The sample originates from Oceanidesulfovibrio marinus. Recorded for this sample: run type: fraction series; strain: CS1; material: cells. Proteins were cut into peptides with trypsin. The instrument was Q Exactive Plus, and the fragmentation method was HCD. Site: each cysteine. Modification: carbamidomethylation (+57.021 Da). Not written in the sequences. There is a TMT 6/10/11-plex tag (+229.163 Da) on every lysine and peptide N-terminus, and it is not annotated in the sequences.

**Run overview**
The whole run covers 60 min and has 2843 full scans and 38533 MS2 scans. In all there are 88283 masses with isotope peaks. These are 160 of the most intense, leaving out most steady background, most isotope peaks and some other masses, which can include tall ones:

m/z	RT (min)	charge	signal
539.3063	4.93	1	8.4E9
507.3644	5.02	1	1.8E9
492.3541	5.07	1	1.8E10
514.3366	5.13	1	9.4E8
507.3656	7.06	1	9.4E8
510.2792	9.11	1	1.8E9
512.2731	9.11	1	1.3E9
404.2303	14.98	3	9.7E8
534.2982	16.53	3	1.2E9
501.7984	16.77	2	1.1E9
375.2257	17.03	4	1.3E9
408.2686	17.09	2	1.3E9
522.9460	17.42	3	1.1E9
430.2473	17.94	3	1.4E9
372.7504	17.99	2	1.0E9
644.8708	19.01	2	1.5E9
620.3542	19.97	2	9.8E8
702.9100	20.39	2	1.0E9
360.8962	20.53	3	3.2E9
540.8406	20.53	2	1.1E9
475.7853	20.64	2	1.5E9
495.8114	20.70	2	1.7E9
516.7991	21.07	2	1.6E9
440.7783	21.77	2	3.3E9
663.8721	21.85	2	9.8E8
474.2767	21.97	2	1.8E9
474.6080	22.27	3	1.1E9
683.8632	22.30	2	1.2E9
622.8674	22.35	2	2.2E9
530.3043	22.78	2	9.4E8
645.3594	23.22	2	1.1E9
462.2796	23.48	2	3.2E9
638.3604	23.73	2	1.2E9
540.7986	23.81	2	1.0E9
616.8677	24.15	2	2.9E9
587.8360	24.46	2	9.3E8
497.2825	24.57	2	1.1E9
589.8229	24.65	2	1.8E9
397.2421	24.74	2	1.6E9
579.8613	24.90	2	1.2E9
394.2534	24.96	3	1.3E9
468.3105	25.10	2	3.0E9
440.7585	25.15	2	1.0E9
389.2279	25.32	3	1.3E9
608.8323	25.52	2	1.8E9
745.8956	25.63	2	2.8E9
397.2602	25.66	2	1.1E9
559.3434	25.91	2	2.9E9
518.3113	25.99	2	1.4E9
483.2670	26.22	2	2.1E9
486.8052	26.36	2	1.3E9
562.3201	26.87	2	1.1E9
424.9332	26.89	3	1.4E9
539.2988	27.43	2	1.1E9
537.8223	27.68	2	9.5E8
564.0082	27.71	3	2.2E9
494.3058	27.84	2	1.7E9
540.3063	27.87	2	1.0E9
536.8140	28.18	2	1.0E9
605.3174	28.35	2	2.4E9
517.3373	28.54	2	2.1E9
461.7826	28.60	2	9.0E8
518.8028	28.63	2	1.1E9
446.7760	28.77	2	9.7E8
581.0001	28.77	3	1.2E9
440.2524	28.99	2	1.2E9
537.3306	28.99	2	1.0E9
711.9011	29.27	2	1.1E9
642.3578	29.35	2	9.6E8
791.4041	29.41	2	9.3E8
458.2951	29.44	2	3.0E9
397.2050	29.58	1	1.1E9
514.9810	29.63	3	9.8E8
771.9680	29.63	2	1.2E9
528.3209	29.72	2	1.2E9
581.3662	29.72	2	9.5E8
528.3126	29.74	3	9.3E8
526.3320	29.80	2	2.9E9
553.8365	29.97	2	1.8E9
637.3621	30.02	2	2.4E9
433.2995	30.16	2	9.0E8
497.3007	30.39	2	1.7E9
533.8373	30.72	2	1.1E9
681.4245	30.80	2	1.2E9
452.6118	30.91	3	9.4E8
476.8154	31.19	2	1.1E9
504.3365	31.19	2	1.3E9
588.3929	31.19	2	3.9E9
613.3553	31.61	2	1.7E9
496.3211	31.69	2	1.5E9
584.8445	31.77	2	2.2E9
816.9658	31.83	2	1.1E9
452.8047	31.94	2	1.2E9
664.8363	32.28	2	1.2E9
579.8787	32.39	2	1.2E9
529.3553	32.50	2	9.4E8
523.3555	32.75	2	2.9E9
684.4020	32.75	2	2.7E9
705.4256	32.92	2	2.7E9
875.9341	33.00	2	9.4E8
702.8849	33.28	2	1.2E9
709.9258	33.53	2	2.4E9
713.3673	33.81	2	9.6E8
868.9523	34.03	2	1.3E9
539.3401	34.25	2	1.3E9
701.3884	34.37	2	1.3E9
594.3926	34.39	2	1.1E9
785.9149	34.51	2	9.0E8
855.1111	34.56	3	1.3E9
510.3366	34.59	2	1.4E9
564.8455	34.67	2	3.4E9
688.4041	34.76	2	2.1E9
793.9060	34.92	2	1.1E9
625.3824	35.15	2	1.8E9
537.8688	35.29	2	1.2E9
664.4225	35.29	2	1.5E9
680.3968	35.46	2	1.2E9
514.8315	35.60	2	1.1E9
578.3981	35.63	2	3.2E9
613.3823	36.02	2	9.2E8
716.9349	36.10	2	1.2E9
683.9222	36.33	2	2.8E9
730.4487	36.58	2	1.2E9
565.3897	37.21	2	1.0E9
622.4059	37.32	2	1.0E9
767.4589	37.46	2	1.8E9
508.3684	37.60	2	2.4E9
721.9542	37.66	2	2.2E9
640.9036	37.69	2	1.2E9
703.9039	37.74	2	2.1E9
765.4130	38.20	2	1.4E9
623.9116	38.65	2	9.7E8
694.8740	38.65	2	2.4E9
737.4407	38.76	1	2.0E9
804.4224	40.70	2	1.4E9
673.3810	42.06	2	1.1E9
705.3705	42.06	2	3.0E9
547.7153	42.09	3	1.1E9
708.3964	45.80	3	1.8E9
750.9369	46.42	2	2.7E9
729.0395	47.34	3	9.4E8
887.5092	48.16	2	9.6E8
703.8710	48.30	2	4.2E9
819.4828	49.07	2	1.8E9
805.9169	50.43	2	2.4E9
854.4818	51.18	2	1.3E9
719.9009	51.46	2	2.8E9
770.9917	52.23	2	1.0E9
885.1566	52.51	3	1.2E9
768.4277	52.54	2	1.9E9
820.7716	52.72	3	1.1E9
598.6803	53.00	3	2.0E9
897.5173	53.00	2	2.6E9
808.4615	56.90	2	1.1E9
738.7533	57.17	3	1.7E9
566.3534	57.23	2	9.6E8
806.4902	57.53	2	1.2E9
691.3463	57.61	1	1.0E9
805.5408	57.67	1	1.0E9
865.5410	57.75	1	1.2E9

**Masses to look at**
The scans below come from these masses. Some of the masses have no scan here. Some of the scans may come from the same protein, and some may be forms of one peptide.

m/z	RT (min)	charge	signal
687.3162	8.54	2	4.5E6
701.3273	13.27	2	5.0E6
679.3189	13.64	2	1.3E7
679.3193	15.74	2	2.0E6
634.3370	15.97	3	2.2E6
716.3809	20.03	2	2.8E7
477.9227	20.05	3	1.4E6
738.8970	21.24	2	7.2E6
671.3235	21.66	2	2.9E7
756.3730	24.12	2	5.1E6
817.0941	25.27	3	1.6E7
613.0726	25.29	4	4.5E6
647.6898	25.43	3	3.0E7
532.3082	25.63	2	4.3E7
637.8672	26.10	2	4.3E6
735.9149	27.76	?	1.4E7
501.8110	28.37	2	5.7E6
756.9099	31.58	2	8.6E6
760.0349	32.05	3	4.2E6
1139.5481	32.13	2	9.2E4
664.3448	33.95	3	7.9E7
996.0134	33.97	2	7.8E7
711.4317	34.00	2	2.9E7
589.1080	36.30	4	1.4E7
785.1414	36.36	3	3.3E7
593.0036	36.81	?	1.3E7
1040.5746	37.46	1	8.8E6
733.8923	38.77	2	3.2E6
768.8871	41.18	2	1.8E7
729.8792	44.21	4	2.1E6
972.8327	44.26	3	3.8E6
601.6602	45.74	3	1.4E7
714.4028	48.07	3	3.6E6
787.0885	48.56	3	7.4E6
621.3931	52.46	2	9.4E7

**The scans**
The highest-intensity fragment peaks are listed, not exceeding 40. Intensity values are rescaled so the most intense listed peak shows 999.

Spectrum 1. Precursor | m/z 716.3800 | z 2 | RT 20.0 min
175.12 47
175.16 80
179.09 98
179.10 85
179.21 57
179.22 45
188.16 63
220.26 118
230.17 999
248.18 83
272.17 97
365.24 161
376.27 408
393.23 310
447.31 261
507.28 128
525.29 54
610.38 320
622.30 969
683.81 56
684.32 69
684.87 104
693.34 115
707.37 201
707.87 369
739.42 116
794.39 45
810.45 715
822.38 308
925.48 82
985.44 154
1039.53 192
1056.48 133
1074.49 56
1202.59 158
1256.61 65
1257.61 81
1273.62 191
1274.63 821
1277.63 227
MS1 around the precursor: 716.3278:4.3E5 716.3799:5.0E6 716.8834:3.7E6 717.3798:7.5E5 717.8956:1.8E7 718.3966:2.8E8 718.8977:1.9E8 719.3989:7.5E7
Proposed peptide: YNDAEYAK (confidence 99%)
Fragment matches:
intact tag: 230.17
a1: 365.24
y1: 376.27
b1: 393.23
y2: 447.31
b2: 507.28
y3: 610.38
b3: 622.30
b4: 693.34
prec-H2O++: 707.37
prec-NH3++: 707.87
y4: 739.42
a5: 794.39
y5: 810.45
b5: 822.38
y6: 925.48
b6: 985.44
y7: 1039.53
b7: 1056.48

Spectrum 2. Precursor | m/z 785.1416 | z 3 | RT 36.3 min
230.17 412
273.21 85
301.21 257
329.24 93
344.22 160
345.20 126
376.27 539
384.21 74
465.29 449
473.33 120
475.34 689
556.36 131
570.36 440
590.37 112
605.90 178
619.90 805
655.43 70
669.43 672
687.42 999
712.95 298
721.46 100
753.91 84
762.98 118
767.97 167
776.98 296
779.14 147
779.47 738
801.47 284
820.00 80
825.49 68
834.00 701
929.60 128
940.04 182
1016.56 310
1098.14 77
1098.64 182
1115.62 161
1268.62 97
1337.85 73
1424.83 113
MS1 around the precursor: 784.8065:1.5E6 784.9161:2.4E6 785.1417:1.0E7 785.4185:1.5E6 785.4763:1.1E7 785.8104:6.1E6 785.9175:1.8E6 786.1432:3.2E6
Proposed peptide: DNLKPLVVSQNPDVK (confidence 99%)
Fragment matches:
intact tag: 230.17
y4++: 344.22
b1: 345.20
y1: 376.27
b4++: 465.29
y2: 475.34
b6++: 570.36
y3: 590.37
b7++: 619.90
b8++: 669.43
y4: 687.42
b9++: 712.95
b10-H2O++: 767.97
b10++: 776.98
prec-H2O+++: 779.14
prec-NH3+++: 779.47
y5: 801.47
b11-NH3++: 825.49
b11++: 834.00
b13++: 940.04
y7: 1016.56
y8: 1115.62
b8: 1337.85
y11: 1424.83

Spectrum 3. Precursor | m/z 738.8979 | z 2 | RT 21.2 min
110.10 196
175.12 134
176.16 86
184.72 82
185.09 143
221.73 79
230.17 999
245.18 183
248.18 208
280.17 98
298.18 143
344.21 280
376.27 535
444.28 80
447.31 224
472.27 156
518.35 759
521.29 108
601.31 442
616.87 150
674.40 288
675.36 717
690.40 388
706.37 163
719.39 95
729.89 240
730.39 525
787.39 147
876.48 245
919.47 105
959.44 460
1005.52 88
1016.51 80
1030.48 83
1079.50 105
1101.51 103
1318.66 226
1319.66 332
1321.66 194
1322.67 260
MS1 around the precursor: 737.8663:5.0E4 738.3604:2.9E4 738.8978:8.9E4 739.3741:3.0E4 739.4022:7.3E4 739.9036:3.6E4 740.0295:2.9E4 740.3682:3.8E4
Proposed peptide: NQEWGDAAK (confidence 99%)
Fragment matches:
intact tag: 230.17
b1: 344.21
y1: 376.27
a2: 444.28
y2: 447.31
b2: 472.27
y3: 518.35
b3: 601.31
y5: 690.40
prec-H2O++: 729.89
prec-NH3++: 730.39
b4: 787.39
y6: 876.48
b6: 959.44
y7: 1005.52
b7: 1030.48
b8: 1101.51

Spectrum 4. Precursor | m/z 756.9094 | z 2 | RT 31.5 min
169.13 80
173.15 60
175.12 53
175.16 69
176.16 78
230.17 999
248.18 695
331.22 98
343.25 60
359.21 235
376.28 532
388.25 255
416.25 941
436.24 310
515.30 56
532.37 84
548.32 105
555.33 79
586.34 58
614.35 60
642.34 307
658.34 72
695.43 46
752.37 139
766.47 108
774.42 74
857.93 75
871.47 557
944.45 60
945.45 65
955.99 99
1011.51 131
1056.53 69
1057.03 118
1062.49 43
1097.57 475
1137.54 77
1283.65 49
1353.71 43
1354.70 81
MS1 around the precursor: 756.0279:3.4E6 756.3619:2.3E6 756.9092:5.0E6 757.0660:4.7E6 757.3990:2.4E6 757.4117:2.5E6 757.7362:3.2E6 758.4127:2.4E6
Proposed peptide: WPEPPEGDK (confidence 99%)
Fragment matches:
intact tag: 230.17
y1: 376.28
a1: 388.25
b1: 416.25
y6++: 436.24
y3: 548.32
a3: 614.35
b3: 642.34
y5: 774.42
y6: 871.47
y8: 1097.57
b8: 1137.54

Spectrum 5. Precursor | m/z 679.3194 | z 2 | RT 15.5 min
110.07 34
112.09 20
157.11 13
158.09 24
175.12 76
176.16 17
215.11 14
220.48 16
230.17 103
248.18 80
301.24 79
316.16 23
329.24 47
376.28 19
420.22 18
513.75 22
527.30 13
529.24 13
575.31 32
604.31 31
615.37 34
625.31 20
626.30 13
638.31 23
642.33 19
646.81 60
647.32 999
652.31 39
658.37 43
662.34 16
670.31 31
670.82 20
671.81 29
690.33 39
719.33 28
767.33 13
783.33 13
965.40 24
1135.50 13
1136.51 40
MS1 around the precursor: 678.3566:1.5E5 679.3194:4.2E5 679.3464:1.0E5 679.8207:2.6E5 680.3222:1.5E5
Proposed peptide: VMDDM[Oxidation]TSTGR (confidence 95%)
Fragment matches:
imm R-NH3: 112.09
y1-H2O: 157.11
y1-NH3: 158.09
y1: 175.12
y2-NH3: 215.11
intact tag: 230.17
a1: 301.24
y3-NH3: 316.16
b1: 329.24
y4: 420.22
b3: 575.31
y6-CH4SO: 604.31
prec-CH4SO++: 647.32
a4: 662.34
prec-H2O++: 670.31
b4: 690.33
y7-CH4SO: 719.33
y7: 783.33
y9-CH4SO: 965.40

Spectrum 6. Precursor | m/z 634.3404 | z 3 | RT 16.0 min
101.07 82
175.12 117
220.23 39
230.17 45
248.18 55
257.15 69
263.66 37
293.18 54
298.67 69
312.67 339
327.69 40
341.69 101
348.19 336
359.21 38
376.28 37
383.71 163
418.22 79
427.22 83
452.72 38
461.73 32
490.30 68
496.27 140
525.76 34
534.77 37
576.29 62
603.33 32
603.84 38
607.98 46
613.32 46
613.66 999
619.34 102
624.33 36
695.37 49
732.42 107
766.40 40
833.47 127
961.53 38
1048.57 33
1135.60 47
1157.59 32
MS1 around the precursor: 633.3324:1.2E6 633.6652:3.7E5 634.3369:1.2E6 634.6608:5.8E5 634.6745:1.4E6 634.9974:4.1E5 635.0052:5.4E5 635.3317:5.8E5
Proposed peptide: EHQAASSQTIETTIR (confidence 90%)
Fragment matches:
imm Q: 101.07
y1: 175.12
intact tag: 230.17
b3++: 312.67
b4++: 348.19
b1: 359.21
b5++: 383.71
b6-H2O++: 418.22
b6++: 427.22
b7-H2O++: 461.73
y4: 490.30
b2: 496.27
b8-H2O++: 525.76
b8++: 534.77
b9-H2O++: 576.29
y5: 619.34
b3: 624.33
b4: 695.37
y6: 732.42
b5: 766.40
y7: 833.47
y8: 961.53
y9: 1048.57
y10: 1135.60

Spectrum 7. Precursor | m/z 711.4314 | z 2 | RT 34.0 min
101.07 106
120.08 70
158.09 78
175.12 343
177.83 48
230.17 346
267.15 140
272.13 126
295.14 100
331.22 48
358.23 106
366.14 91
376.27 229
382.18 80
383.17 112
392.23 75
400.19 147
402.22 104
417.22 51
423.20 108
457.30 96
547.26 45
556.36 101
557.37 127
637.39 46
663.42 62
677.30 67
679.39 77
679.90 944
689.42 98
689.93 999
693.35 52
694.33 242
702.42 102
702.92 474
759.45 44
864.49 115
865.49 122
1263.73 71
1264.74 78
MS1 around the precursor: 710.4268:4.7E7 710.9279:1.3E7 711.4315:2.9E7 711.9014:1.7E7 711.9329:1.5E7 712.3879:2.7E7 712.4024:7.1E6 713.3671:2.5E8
Proposed peptide: TVTIDSLSK (confidence 35%)
Fragment matches:
intact tag: 230.17
b1: 331.22
y1: 376.27
y4: 663.42
prec-H2O++: 702.42
prec-NH3++: 702.92
b5: 759.45

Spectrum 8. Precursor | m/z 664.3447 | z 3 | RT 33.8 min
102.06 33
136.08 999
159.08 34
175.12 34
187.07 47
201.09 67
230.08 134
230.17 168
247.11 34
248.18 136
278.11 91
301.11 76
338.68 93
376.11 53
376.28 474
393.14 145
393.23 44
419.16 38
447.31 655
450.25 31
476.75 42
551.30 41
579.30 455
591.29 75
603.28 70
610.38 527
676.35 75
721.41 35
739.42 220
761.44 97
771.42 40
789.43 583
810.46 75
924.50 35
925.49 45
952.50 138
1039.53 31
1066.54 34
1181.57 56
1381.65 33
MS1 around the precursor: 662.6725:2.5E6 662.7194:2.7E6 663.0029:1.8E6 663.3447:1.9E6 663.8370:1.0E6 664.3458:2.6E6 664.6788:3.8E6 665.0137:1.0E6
Against scan 1, this peptide measures about 559.27 Da heavier. The peaks in common include that scan's b1, y1, y2, y3, y4, y5, y6 and y7. Shifted by that mass: scan 1's b2 to 1066.54 (b7 here), b3 to 1181.57 (b8 here), b5 to 1381.65 (b10 here).
Proposed peptide: YGEPLYNDAEYAK (confidence 99%)
Fragment matches:
imm E: 102.06
imm Y: 136.08
int. GE-CO: 159.08
int. GE: 187.07
int. AE: 201.09
int. ND: 230.08
intact tag: 230.17
int. YN: 278.11
int. NDA: 301.11
y1: 376.28
int. YND: 393.14
b1: 393.23
y2: 447.31
b2: 450.25
a3: 551.30
b3: 579.30
int. PLYND: 603.28
y3: 610.38
b4: 676.35
y4-H2O: 721.41
y4: 739.42
a5: 761.44
b5-H2O: 771.42
b5: 789.43
y5: 810.46
a6: 924.50
y6: 925.49
b6: 952.50
y7: 1039.53
b7: 1066.54
b8: 1181.57
b10: 1381.65

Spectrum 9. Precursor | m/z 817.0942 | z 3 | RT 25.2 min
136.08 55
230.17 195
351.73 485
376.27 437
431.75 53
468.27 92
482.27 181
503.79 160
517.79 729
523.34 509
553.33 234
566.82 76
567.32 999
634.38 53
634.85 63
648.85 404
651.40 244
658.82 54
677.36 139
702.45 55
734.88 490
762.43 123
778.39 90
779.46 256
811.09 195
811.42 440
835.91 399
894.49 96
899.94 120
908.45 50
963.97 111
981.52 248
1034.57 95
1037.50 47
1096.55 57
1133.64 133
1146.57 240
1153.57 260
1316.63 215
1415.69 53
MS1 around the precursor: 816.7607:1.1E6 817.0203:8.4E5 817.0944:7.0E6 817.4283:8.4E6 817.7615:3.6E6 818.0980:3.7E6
Proposed peptide: KDCTAVYGDSDQQFK (confidence 99%)
Fragment matches:
imm Y: 136.08
intact tag: 230.17
b2++: 351.73
y1: 376.27
b3++: 431.75
b4++: 482.27
b5++: 517.79
y2: 523.34
b6++: 567.32
y3-NH3: 634.38
b7++: 648.85
y3: 651.40
y9++: 658.82
b8++: 677.36
b2: 702.45
b9++: 734.88
y4-NH3: 762.43
b10++: 778.39
y4: 779.46
prec-H2O+++: 811.09
prec-NH3+++: 811.42
b11++: 835.91
y5: 894.49
b12++: 899.94
b13++: 963.97
y6: 981.52
b5: 1034.57
b14++: 1037.50
y7: 1096.55
b6: 1133.64
y8: 1153.57
y9: 1316.63
y10: 1415.69

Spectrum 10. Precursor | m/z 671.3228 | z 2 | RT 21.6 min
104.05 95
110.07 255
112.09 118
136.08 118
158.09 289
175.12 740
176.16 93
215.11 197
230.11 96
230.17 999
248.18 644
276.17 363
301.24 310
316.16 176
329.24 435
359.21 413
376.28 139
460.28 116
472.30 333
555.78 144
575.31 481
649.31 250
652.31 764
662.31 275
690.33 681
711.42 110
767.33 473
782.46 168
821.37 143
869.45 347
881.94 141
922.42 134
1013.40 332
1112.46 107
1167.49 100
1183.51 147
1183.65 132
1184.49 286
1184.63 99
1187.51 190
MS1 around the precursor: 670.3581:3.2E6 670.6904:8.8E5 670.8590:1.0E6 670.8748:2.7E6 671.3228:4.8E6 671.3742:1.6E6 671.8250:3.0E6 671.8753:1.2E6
Compared with scan 5, this peptide measures about 15.99 Da lighter. Recurring here: that scan's b1, b3, b4 and y1. Shifted by that mass: scan 5's y7 to 767.33.
Proposed peptide: VMDDMTSTGR (confidence 99%)
Fragment matches:
imm M: 104.05
imm R-NH3: 112.09
y1-NH3: 158.09
y1: 175.12
y2-NH3: 215.11
intact tag: 230.17
a1: 301.24
y3-NH3: 316.16
b1: 329.24
b2: 460.28
b3: 575.31
y6: 652.31
prec-H2O++: 662.31
b4: 690.33
y7: 767.33
b5: 821.37
b6: 922.42
y9: 1013.40

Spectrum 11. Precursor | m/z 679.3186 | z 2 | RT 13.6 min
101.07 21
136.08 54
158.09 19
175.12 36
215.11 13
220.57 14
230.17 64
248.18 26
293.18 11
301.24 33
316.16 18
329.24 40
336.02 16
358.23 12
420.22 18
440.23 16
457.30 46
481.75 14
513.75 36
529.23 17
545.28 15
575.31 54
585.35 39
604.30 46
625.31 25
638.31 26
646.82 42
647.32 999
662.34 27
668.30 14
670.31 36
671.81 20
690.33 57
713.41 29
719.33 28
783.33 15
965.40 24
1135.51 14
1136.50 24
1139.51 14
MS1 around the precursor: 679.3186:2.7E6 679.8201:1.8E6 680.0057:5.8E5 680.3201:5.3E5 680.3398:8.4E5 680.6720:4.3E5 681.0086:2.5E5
The same precursor as scan 5, but 2 min earlier. The peaks in common include that scan's b1, b3, b4, y1, y4 and y7.
Proposed peptide: VMDDM[Oxidation]TSTGR (confidence 99%)
Fragment matches:
y1-NH3: 158.09
y1: 175.12
y2-NH3: 215.11
intact tag: 230.17
a1: 301.24
y3-NH3: 316.16
b1: 329.24
y4: 420.22
b3: 575.31
y6-CH4SO: 604.30
prec-CH4SO++: 647.32
a4: 662.34
y6: 668.30
prec-H2O++: 670.31
b4: 690.33
y7-CH4SO: 719.33
y7: 783.33
y9-CH4SO: 965.40

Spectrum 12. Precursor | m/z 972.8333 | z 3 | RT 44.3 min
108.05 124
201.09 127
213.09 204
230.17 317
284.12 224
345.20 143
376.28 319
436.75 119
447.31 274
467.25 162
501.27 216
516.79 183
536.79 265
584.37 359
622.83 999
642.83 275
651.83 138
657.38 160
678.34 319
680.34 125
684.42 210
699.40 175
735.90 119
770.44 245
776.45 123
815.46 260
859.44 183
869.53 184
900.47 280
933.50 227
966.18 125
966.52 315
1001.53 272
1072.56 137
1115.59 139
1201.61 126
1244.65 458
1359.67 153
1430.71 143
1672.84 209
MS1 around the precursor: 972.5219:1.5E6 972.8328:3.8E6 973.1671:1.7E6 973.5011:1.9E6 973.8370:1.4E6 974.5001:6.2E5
Proposed peptide: VLNQMGEAETALADPDVYADHAK (confidence 99%)
Fragment matches:
int. EA: 201.09
int. DP: 213.09
intact tag: 230.17
int. ADP: 284.12
y1: 376.28
y2: 447.31
y6++: 467.25
y7++: 516.79
y3: 584.37
y9++: 622.83
y10++: 680.34
b4: 684.42
y4: 699.40
b5: 815.46
y6: 933.50
b7: 1001.53
b8: 1072.56
b9: 1201.61
y9: 1244.65
y10: 1359.67
y11: 1430.71
b14: 1672.84

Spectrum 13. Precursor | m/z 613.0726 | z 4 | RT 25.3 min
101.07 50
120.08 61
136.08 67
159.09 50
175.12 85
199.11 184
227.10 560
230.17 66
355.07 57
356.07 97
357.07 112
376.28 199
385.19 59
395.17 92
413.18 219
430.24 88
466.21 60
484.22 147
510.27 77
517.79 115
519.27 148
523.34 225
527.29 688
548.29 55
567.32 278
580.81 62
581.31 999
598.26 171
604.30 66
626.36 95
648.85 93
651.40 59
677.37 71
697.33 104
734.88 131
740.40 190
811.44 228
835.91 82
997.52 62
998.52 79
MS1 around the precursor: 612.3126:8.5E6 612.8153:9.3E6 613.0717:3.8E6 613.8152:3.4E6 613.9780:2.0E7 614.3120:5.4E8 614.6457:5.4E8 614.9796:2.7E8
The same neutral mass as scan 9, at another charge and at about the same time. The peaks in common include that scan's b6++, b7++, b8++, b9++, b11++, y1, y2 and y3.
Proposed peptide: KDCTAVYGDSDQQFK (confidence 99%)
Fragment matches:
imm Q: 101.07
imm F: 120.08
imm Y: 136.08
intact tag: 230.17
y1: 376.28
b5++: 517.79
y2: 523.34
b6++: 567.32
b7++: 648.85
y3: 651.40
b8++: 677.37
b9++: 734.88
b11++: 835.91

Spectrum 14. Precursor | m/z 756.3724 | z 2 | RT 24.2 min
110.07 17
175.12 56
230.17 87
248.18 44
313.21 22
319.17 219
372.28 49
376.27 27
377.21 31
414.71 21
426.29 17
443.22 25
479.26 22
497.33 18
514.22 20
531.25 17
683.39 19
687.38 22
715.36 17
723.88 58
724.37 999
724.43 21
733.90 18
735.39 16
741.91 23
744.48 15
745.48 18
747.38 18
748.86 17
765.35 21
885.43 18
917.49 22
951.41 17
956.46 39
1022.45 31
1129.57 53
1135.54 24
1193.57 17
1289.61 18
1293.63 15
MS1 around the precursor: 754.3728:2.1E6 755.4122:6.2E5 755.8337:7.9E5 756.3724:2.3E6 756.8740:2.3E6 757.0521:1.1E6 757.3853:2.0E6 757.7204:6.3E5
Proposed peptide: M[Oxidation]IAGESFPDSGR (confidence 99%)
Fragment matches:
y1: 175.12
intact tag: 230.17
y3: 319.17
b1: 377.21
b2-CH4SO: 426.29
b3-CH4SO: 497.33
y5-NH3: 514.22
y5: 531.25
b5-CH4SO: 683.39
prec-CH4SO++: 724.37
y7: 765.35
b7-CH4SO: 917.49
y9: 951.41
y10: 1022.45
b9-CH4SO: 1129.57
y11: 1135.54
b9: 1193.57

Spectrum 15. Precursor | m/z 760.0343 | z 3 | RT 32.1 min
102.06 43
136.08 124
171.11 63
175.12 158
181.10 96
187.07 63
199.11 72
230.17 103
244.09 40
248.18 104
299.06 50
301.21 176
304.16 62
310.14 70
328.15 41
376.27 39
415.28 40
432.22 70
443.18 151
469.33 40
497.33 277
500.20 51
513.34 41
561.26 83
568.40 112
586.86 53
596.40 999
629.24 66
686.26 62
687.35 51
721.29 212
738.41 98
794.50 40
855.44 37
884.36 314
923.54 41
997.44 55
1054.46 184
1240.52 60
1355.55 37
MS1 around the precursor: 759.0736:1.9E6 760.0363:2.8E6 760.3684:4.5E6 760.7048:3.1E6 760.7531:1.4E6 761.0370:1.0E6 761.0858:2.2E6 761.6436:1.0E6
Proposed peptide: APVVPTEDGEGLYCEQER (confidence 99%)
Fragment matches:
imm E: 102.06
imm Y: 136.08
int. GL: 171.11
y1: 175.12
int. PT-H2O: 181.10
int. GE: 187.07
int. PT: 199.11
intact tag: 230.17
int. GEG: 244.09
b1: 301.21
y2: 304.16
int. PTE-H2O: 310.14
int. PTE: 328.15
y3: 432.22
int. PTED: 443.18
a3: 469.33
b3: 497.33
int. PTEDG: 500.20
y4: 561.26
a4: 568.40
b4: 596.40
int. PTEDGE: 629.24
y5: 721.29
b6: 794.50
y6: 884.36
b7: 923.54
y7: 997.44
y8: 1054.46
y10: 1240.52
y11: 1355.55

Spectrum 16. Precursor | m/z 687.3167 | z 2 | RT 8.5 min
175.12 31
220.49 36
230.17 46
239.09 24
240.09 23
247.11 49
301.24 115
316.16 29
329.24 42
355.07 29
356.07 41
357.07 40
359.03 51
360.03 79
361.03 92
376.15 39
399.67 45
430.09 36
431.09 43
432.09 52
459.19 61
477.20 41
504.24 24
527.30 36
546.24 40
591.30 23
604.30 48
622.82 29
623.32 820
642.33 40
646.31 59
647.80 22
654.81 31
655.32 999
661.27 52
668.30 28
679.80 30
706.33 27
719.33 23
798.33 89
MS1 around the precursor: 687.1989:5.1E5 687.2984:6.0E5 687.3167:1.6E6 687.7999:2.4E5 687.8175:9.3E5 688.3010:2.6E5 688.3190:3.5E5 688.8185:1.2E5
Compared with scan 5, this peptide measures about 15.99 Da heavier. The peaks in common include that scan's b1 and y1. Shifted by that mass: that scan's b3 to 591.30, b4 to 706.33.
Proposed peptide: VM[Oxidation]DDM[Oxidation]TSTGR (confidence 90%)
Fragment matches:
y1: 175.12
intact tag: 230.17
a1: 301.24
y3-NH3: 316.16
b1: 329.24
y5-NH3: 504.24
b3-CH4SO: 527.30
b3: 591.30
y6-CH4SO: 604.30
b4-CH4SO: 642.33
prec-CH4SO++: 655.32
y6: 668.30
b4: 706.33
y7-CH4SO: 719.33

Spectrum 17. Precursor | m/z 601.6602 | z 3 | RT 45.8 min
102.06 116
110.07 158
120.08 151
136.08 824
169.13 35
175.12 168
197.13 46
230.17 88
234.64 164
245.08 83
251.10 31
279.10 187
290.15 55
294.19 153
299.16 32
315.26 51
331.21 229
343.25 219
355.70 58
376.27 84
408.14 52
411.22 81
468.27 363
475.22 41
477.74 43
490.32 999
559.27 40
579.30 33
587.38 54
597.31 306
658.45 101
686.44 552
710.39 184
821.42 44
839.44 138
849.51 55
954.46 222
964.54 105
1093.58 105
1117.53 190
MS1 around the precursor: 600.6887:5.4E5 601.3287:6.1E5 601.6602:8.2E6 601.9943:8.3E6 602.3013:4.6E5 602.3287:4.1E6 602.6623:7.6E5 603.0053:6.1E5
Proposed peptide: IFPVYDELEHGVR (confidence 99%)
Fragment matches:
imm E: 102.06
imm H: 110.07
imm F: 120.08
imm Y: 136.08
int. PV-CO: 169.13
y1: 175.12
int. PV: 197.13
intact tag: 230.17
y4++: 234.64
int. DE: 245.08
int. YD-CO: 251.10
int. YD: 279.10
y5-H2O++: 290.15
y5++: 299.16
a1: 315.26
y3: 331.21
b1: 343.25
y6++: 355.70
int. YDE: 408.14
y7-H2O++: 411.22
y4: 468.27
int. PVYD: 475.22
y8++: 477.74
b2: 490.32
y9++: 559.27
y5-H2O: 579.30
b3: 587.38
y5: 597.31
a4: 658.45
b4: 686.44
y6: 710.39
y7-H2O: 821.42
y7: 839.44
b5: 849.51
y8: 954.46
b6: 964.54
b7: 1093.58
y9: 1117.53

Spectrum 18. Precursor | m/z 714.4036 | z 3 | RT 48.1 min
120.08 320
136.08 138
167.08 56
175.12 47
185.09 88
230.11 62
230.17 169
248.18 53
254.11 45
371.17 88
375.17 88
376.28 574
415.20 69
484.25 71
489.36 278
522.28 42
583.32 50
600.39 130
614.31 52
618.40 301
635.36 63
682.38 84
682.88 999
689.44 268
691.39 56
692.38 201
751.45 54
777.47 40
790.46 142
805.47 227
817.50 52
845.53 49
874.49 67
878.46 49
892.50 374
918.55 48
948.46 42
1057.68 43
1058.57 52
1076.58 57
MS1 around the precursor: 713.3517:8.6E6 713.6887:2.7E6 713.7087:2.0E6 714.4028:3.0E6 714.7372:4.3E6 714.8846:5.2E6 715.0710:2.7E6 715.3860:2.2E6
Proposed peptide: EYLGLSPSFTQAEIK (confidence 99%)
Fragment matches:
imm F: 120.08
imm Y: 136.08
int. SP-H2O: 167.08
int. SP: 185.09
int. TQ: 230.11
intact tag: 230.17
y1: 376.28
y2: 489.36
b2: 522.28
y3-H2O: 600.39
y3: 618.40
b3: 635.36
y4: 689.44
b4: 692.38
a5: 777.47
b5: 805.47
y5: 817.50
b6-H2O: 874.49
b6: 892.50
y6: 918.55
b8-H2O: 1058.57
b8: 1076.58

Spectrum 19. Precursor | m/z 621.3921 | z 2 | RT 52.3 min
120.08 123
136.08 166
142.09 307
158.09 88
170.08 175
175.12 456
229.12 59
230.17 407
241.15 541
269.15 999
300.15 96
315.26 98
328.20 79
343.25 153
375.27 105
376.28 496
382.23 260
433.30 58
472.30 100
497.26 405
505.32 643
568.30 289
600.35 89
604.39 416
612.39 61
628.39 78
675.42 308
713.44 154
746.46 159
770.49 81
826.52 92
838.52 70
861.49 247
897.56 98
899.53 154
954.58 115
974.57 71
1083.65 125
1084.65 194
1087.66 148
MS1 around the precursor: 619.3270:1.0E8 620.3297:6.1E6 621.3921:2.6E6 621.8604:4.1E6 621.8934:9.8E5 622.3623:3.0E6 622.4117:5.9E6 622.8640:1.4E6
Proposed peptide: IEQILAGLR (confidence 99%)
Fragment matches:
y1-NH3: 158.09
y1: 175.12
intact tag: 230.17
a1: 315.26
y3-NH3: 328.20
b1: 343.25
b2: 472.30
b3: 600.35
prec-H2O++: 612.39
b4: 713.44
y7: 770.49
b5: 826.52
b6: 897.56
y8: 899.53
b7: 954.58

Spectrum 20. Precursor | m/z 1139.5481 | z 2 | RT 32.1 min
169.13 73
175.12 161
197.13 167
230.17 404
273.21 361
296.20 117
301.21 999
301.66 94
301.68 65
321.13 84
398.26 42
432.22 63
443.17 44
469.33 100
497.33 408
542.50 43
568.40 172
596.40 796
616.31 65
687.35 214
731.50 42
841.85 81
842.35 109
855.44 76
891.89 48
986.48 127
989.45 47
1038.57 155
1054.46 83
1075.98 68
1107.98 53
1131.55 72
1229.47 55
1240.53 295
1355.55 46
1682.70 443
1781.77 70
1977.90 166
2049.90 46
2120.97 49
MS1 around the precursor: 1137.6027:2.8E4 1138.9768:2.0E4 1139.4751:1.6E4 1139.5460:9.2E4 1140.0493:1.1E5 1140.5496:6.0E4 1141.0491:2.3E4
The same neutral mass as scan 15, in a different charge state and at about the same time. The peaks in common include scan 15's b1, b3, b4, y1, y3, y8, y10 and y11.
Proposed peptide: APVVPTEDGEGLYCEQER (confidence 99%)
Fragment matches:
int. PV-CO: 169.13
y1: 175.12
int. PV: 197.13
intact tag: 230.17
a1: 273.21
int. PVV: 296.20
b1: 301.21
b2: 398.26
y3: 432.22
a3: 469.33
b3: 497.33
a4: 568.40
b4: 596.40
y14++: 841.85
y14++ isotope: 842.35
y17++: 989.45
b8: 1038.57
y8: 1054.46
y10: 1240.53
y11: 1355.55
y14: 1682.70
y15: 1781.77
y17: 1977.90

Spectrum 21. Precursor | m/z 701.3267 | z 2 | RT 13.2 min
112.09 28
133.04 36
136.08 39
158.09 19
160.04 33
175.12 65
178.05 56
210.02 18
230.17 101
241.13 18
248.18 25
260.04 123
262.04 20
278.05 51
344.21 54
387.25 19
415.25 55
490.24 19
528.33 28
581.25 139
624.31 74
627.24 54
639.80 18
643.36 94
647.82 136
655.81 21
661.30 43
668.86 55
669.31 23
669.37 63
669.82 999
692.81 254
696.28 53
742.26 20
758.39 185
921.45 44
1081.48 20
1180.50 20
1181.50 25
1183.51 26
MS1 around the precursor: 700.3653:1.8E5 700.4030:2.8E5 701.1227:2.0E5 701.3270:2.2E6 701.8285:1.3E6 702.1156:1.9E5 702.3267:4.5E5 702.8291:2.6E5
Proposed peptide: none found

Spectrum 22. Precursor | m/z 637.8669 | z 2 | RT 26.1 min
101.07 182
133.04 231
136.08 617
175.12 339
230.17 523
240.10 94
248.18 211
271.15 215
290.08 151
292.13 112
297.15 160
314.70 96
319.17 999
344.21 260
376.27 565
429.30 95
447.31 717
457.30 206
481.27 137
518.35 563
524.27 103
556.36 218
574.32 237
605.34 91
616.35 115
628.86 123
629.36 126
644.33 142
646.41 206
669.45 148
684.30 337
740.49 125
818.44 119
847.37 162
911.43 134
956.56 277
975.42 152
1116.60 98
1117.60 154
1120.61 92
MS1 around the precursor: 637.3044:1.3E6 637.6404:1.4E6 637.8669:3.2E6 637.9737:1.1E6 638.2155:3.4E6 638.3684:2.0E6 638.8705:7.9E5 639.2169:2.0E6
Proposed peptide: NIVLATDGSR (confidence 99%)
Fragment matches:
y1: 175.12
intact tag: 230.17
y3: 319.17
b1: 344.21
a2: 429.30
b2: 457.30
b3: 556.36
prec-H2O++: 628.86
prec-H2O++ isotope: 629.36
b4: 669.45
b5: 740.49
y8: 818.44
b7: 956.56

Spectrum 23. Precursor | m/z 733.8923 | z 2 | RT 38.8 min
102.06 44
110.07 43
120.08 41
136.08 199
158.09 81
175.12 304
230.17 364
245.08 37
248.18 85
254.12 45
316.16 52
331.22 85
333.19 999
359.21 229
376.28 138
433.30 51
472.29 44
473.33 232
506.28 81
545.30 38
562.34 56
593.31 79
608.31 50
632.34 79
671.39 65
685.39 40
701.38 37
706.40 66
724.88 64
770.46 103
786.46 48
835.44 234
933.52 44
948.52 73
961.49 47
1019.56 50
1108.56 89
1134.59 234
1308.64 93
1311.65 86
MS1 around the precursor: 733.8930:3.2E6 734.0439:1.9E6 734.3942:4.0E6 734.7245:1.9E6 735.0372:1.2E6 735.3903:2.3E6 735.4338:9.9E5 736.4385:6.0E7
Proposed peptide: EFSLEIADGTR (confidence 99%)
Fragment matches:
imm E: 102.06
imm F: 120.08
y1-NH3: 158.09
y1: 175.12
intact tag: 230.17
y3-NH3: 316.16
a1: 331.22
y3: 333.19
b1: 359.21
b2: 506.28
b3: 593.31
y6: 632.34
b4: 706.40
prec-H2O++: 724.88
b5: 835.44
b6: 948.52
y9: 961.49
b7: 1019.56
y10: 1108.56
b8: 1134.59

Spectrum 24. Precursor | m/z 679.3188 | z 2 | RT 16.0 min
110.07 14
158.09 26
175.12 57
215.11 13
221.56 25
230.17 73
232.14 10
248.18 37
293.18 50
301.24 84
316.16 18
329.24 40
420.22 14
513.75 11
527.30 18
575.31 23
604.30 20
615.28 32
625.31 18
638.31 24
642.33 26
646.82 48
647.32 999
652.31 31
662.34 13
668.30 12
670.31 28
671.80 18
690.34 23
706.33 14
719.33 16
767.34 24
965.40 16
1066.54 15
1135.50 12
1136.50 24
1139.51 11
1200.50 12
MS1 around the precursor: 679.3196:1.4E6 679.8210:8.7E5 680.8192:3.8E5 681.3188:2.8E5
Same precursor as scan 11, but 2 min later. A modification may sit on another residue here, which would move the fragments between the two sites. Shared peaks include that scan's b1, y1 and y4.
Proposed peptide: VM[Oxidation]DDMTSTGR (confidence 75%); else VMDDM[Oxidation]TSTGR (confidence 20%)
Fragment matches for the first candidate:
y1-NH3: 158.09
y1: 175.12
y2-NH3: 215.11
intact tag: 230.17
y2: 232.14
a1: 301.24
y3-NH3: 316.16
b1: 329.24
y4: 420.22
b3-CH4SO: 527.30
b4-CH4SO: 642.33
prec-CH4SO++: 647.32
y6: 652.31
prec-H2O++: 670.31
b4: 706.33
y7: 767.34
y9-CH4SO: 965.40

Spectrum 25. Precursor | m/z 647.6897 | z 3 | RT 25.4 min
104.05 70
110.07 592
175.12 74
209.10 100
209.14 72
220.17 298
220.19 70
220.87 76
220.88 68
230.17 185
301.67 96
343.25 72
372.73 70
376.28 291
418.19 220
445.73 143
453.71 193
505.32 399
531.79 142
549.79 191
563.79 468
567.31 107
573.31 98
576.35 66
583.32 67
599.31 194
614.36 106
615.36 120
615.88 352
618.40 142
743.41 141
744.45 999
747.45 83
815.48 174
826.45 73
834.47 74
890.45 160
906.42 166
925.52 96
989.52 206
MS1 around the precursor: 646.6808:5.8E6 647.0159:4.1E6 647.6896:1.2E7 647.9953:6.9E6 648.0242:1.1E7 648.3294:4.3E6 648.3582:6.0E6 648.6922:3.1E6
Proposed peptide: EVDAVM[Oxidation]VHAPAAEK (confidence 99%)
Fragment matches:
imm M: 104.05
imm H: 110.07
int. HA: 209.10
intact tag: 230.17
y5++: 372.73
y1: 376.28
y2: 505.32
b8++: 563.79
b3: 573.31
y3: 576.35
b9++: 599.31
b5: 743.41
y5: 744.45
y6: 815.48
b6-CH4SO: 826.45
b6: 890.45
b7-CH4SO: 925.52
b7: 989.52

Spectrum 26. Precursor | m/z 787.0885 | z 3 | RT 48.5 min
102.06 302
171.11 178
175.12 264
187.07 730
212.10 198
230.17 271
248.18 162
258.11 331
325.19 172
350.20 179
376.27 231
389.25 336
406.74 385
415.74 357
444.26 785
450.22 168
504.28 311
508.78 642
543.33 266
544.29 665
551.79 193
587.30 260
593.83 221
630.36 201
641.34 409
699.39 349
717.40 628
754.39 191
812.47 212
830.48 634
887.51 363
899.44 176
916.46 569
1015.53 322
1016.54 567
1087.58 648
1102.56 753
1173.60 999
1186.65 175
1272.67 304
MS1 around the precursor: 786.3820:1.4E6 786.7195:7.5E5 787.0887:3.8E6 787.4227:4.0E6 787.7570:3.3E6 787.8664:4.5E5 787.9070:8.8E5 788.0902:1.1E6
Proposed peptide: EIASSIGEAVASVQFHDITR (confidence 99%)
Fragment matches:
imm E: 102.06
int. IG: 171.11
y1: 175.12
int. GE: 187.07
intact tag: 230.17
int. GEA: 258.11
y3: 389.25
y7-NH3++: 450.22
y4: 504.28
b3: 543.33
y9++: 551.79
y10++: 587.30
y5: 641.34
b5-H2O: 699.39
b5: 717.40
b6-H2O: 812.47
b6: 830.48
b7: 887.51
y7-NH3: 899.44
y7: 916.46
y8: 1015.53
b8: 1016.54
b9: 1087.58
y9: 1102.56
y10: 1173.60
b10: 1186.65
y11: 1272.67

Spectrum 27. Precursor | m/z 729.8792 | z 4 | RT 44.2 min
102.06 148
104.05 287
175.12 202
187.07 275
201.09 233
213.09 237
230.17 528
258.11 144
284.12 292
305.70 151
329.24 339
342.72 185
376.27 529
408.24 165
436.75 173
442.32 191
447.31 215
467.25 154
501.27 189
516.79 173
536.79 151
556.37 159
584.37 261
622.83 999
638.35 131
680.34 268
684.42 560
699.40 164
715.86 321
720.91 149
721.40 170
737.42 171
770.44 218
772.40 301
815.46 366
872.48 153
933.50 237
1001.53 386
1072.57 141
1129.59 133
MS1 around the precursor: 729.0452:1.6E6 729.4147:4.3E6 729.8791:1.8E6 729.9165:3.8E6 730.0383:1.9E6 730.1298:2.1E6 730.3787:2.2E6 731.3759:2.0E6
The same neutral mass as scan 12, at another charge and at about the same time. Shared peaks include that scan's y2, y3, y4, y6, y6++, y7++, y9++ and y10++.
Proposed peptide: VLNQMGEAETALADPDVYADHAK (confidence 99%)
Fragment matches:
imm E: 102.06
imm M: 104.05
int. GE: 187.07
int. EA: 201.09
int. DP: 213.09
intact tag: 230.17
int. GEA: 258.11
int. ADP: 284.12
b1: 329.24
y1: 376.27
b2: 442.32
y2: 447.31
y6++: 467.25
y7++: 516.79
b3: 556.37
y3: 584.37
y9++: 622.83
y10++: 680.34
b4: 684.42
y4: 699.40
y11++: 715.86
y5: 770.44
y12++: 772.40
b5: 815.46
b6: 872.48
y6: 933.50
b7: 1001.53
b8: 1072.57
y8-H2O: 1129.59

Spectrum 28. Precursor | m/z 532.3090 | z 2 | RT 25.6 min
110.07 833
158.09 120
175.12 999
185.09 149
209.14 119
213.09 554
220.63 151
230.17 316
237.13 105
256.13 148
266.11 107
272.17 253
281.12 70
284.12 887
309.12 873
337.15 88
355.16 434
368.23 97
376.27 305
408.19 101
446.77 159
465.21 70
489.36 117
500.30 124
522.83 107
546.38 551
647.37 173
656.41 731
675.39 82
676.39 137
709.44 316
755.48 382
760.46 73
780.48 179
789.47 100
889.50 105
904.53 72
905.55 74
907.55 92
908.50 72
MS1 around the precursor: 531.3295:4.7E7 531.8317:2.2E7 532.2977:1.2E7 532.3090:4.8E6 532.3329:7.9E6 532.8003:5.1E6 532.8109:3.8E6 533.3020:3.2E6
Proposed peptide: AQAFLER (confidence 95%)
Fragment matches:
y1-NH3: 158.09
y1: 175.12
intact tag: 230.17
b3: 500.30
b4: 647.37
b5: 760.46
b6: 889.50

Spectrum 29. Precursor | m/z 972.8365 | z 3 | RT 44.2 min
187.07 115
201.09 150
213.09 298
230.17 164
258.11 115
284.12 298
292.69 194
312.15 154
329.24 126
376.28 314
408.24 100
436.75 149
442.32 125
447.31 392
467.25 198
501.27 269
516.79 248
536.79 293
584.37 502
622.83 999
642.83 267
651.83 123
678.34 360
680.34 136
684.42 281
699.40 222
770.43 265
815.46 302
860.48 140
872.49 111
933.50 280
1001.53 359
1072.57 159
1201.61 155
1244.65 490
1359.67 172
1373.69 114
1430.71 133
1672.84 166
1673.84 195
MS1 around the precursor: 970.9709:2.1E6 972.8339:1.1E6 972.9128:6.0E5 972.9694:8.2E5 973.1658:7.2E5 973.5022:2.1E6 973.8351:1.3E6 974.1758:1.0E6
The same neutral mass as scan 27, in a different charge state and at about the same time. The peaks in common include scan 27's y3, y4, y5, y6, y6++, y7++, y9++ and y10++.
Proposed peptide: VLNQMGEAETALADPDVYADHAK (confidence 99%)
Fragment matches:
int. GE: 187.07
int. EA: 201.09
int. DP: 213.09
intact tag: 230.17
int. GEA: 258.11
int. ADP: 284.12
y3++: 292.69
int. PDV: 312.15
b1: 329.24
y1: 376.28
b2: 442.32
y2: 447.31
y6++: 467.25
y7++: 516.79
y3: 584.37
y9++: 622.83
y10++: 680.34
b4: 684.42
y4: 699.40
y5: 770.43
b5: 815.46
b6: 872.49
y6: 933.50
b7: 1001.53
b8: 1072.57
b9: 1201.61
y9: 1244.65
y10: 1359.67
b11: 1373.69
y11: 1430.71
b14: 1672.84
b14 isotope: 1673.84

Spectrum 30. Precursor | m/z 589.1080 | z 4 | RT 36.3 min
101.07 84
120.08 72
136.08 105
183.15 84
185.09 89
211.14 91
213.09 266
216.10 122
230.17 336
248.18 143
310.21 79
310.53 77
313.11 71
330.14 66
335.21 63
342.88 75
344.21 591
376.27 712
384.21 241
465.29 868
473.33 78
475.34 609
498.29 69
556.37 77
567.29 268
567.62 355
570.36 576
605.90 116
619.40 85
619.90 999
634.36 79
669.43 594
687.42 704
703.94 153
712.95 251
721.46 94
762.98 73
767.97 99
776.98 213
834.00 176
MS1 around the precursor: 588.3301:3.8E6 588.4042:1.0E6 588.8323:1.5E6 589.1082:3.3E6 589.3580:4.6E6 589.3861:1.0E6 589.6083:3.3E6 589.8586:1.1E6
Same neutral mass as scan 2, in a different charge state and at about the same time. Shared peaks include scan 2's b8++, b9++, b10++, b11++, y1, y2, y4 and y4++.
Proposed peptide: DNLKPLVVSQNPDVK (confidence 99%)
Fragment matches:
imm Q: 101.07
int. PL-CO: 183.15
int. PD-CO: 185.09
int. PL: 211.14
int. PD: 213.09
int. SQ: 216.10
intact tag: 230.17
int. PLV: 310.21
int. SQN: 330.14
y4-H2O++: 335.21
y4++: 344.21
y1: 376.27
b4++: 465.29
y2: 475.34
b6++: 570.36
b7++: 619.90
b8++: 669.43
y4: 687.42
b9-H2O++: 703.94
b9++: 712.95
b10-H2O++: 767.97
b10++: 776.98
b11++: 834.00

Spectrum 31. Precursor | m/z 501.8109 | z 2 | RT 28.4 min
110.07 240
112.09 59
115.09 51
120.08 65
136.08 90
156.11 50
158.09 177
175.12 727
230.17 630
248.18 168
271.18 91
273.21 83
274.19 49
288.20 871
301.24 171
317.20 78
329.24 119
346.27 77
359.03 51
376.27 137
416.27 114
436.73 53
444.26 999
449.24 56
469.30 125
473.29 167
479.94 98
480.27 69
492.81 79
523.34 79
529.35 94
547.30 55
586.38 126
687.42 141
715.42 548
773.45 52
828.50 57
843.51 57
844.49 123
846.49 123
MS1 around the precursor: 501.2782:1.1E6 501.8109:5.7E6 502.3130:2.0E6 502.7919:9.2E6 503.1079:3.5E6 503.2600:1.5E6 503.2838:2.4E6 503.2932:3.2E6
Proposed peptide: SVLGEIR (confidence 99%)
Fragment matches:
imm R-NH3: 112.09
y1-NH3: 158.09
y1: 175.12
intact tag: 230.17
y2-NH3: 271.18
y2: 288.20
b1: 317.20
b2: 416.27
prec-H2O++: 492.81
b3: 529.35
b4: 586.38
a5: 687.42
b5: 715.42
b6: 828.50

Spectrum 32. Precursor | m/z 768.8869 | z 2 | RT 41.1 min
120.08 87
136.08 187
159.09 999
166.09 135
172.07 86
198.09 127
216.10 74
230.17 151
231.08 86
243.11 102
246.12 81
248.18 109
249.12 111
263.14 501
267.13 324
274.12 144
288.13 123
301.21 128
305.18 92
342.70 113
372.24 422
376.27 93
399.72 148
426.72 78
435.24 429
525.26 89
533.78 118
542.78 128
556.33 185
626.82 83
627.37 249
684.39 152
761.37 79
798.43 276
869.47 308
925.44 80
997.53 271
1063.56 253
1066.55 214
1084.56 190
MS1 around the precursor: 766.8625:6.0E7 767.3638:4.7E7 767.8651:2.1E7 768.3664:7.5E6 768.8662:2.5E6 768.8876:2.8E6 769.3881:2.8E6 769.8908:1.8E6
Proposed peptide: none found

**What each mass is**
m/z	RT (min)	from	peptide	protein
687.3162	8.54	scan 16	VM[Oxidation]DDM[Oxidation]TSTGR	Universal stress protein (A0A6P1ZFV4)
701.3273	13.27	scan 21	unknown	-
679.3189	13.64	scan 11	VMDDM[Oxidation]TSTGR	Universal stress protein (A0A6P1ZFV4)
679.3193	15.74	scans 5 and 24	VMDDM[Oxidation]TSTGR	Universal stress protein (A0A6P1ZFV4)
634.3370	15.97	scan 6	EHQAASSQTIETTIR	Methyl-accepting transducer domain-containing protein (A0ABX6NE01)
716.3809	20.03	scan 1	YNDAEYAK	ABC transporter substrate-binding protein (A0A6P1ZGX9)
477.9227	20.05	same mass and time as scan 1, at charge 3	YNDAEYAK	ABC transporter substrate-binding protein (A0A6P1ZGX9)
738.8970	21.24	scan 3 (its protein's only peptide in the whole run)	NQEWGDAAK	Nuclease (A0ABX6NE68) (rests on one peptide)
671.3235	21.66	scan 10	VMDDMTSTGR	Universal stress protein (A0A6P1ZFV4)
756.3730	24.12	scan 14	M[Oxidation]IAGESFPDSGR	ABC transporter ATP-binding protein (A0A6P1ZGQ5)
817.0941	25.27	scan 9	KDCTAVYGDSDQQFK	ABC transporter substrate-binding protein (A0A6P1ZGX9)
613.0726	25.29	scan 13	KDCTAVYGDSDQQFK	ABC transporter substrate-binding protein (A0A6P1ZGX9)
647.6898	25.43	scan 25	EVDAVM[Oxidation]VHAPAAEK	ABC transporter substrate-binding protein (A0A6P1ZGX9)
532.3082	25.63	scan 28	AQAFLER	Methyl-accepting transducer domain-containing protein (A0ABX6NE01)
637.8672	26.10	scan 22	NIVLATDGSR	Universal stress protein (A0A6P1ZFV4)
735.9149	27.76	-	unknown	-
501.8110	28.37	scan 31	SVLGEIR	ABC transporter ATP-binding protein (A0A6P1ZGQ5)
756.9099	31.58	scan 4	WPEPPEGDK	ABC transporter ATP-binding protein (A0A6P1ZGQ5)
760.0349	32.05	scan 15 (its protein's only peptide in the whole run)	APVVPTEDGEGLYCEQER	UPF0434 protein DQK91_09980 (A0A6P1ZKB4) (rests on one peptide)
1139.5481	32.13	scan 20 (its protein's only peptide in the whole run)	APVVPTEDGEGLYCEQER	UPF0434 protein DQK91_09980 (A0A6P1ZKB4) (rests on one peptide)
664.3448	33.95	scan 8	YGEPLYNDAEYAK	ABC transporter substrate-binding protein (A0A6P1ZGX9)
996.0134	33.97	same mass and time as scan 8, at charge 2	YGEPLYNDAEYAK	ABC transporter substrate-binding protein (A0A6P1ZGX9)
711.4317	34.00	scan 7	TVTIDSLSK (only a guess)	ABC transporter ATP-binding protein (A0A6P1ZGQ5), if the peptide is right
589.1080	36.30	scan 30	DNLKPLVVSQNPDVK	ParB/Sulfiredoxin domain-containing protein (A0ABX6NI30)
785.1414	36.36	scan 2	DNLKPLVVSQNPDVK	ParB/Sulfiredoxin domain-containing protein (A0ABX6NI30)
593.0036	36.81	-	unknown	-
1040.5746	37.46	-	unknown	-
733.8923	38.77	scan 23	EFSLEIADGTR	ABC transporter ATP-binding protein (A0A6P1ZGQ5)
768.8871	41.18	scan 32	unknown	-
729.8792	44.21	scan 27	VLNQMGEAETALADPDVYADHAK	ABC transporter ATP-binding protein (A0A6P1ZGQ5)
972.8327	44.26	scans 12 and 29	VLNQMGEAETALADPDVYADHAK	ABC transporter ATP-binding protein (A0A6P1ZGQ5)
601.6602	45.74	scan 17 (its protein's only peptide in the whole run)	IFPVYDELEHGVR	Anti-sigma factor antagonist (A0ABX6NLF7) (rests on one peptide)
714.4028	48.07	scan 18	EYLGLSPSFTQAEIK	ParB/Sulfiredoxin domain-containing protein (A0ABX6NI30)
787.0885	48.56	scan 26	EIASSIGEAVASVQFHDITR	Methyl-accepting transducer domain-containing protein (A0ABX6NE01)
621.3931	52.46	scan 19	IEQILAGLR	Methyl-accepting transducer domain-containing protein (A0ABX6NE01)

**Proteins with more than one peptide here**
- Scans 1, 8, 9, 13 and 25: 4 peptides of ABC transporter substrate-binding protein (DQK91_15525, A0A6P1ZGX9). These scans cover residues 21-35, 80-93 and 265-277 of its 281 residues.
- Scans 2, 18 and 30: 2 peptides of ParB/Sulfiredoxin domain-containing protein (E8L03_15305, A0ABX6NI30). These scans cover residues 231-245 and 270-284 of its 375 residues.
- Scans 4, 12, 14, 23, 27, 29 and 31: 5 peptides of ABC transporter ATP-binding protein (DQK91_09845, A0A6P1ZGQ5). These scans cover residues 20-30, 47-58, 312-320, 404-410 and 604-626 of its 667 residues. Scan 7 may belong here too.
- Scans 5, 10, 11, 16, 22 and 24: 2 peptides of Universal stress protein (DQK91_15410, A0A6P1ZFV4). These scans cover residues 151-160 and 198-207 of its 283 residues.
- Scans 6, 19, 26 and 28: 4 peptides of Methyl-accepting transducer domain-containing protein (E8L03_04810, A0ABX6NE01). These scans cover residues 14-20, 195-209, 235-254 and 476-484 of its 606 residues.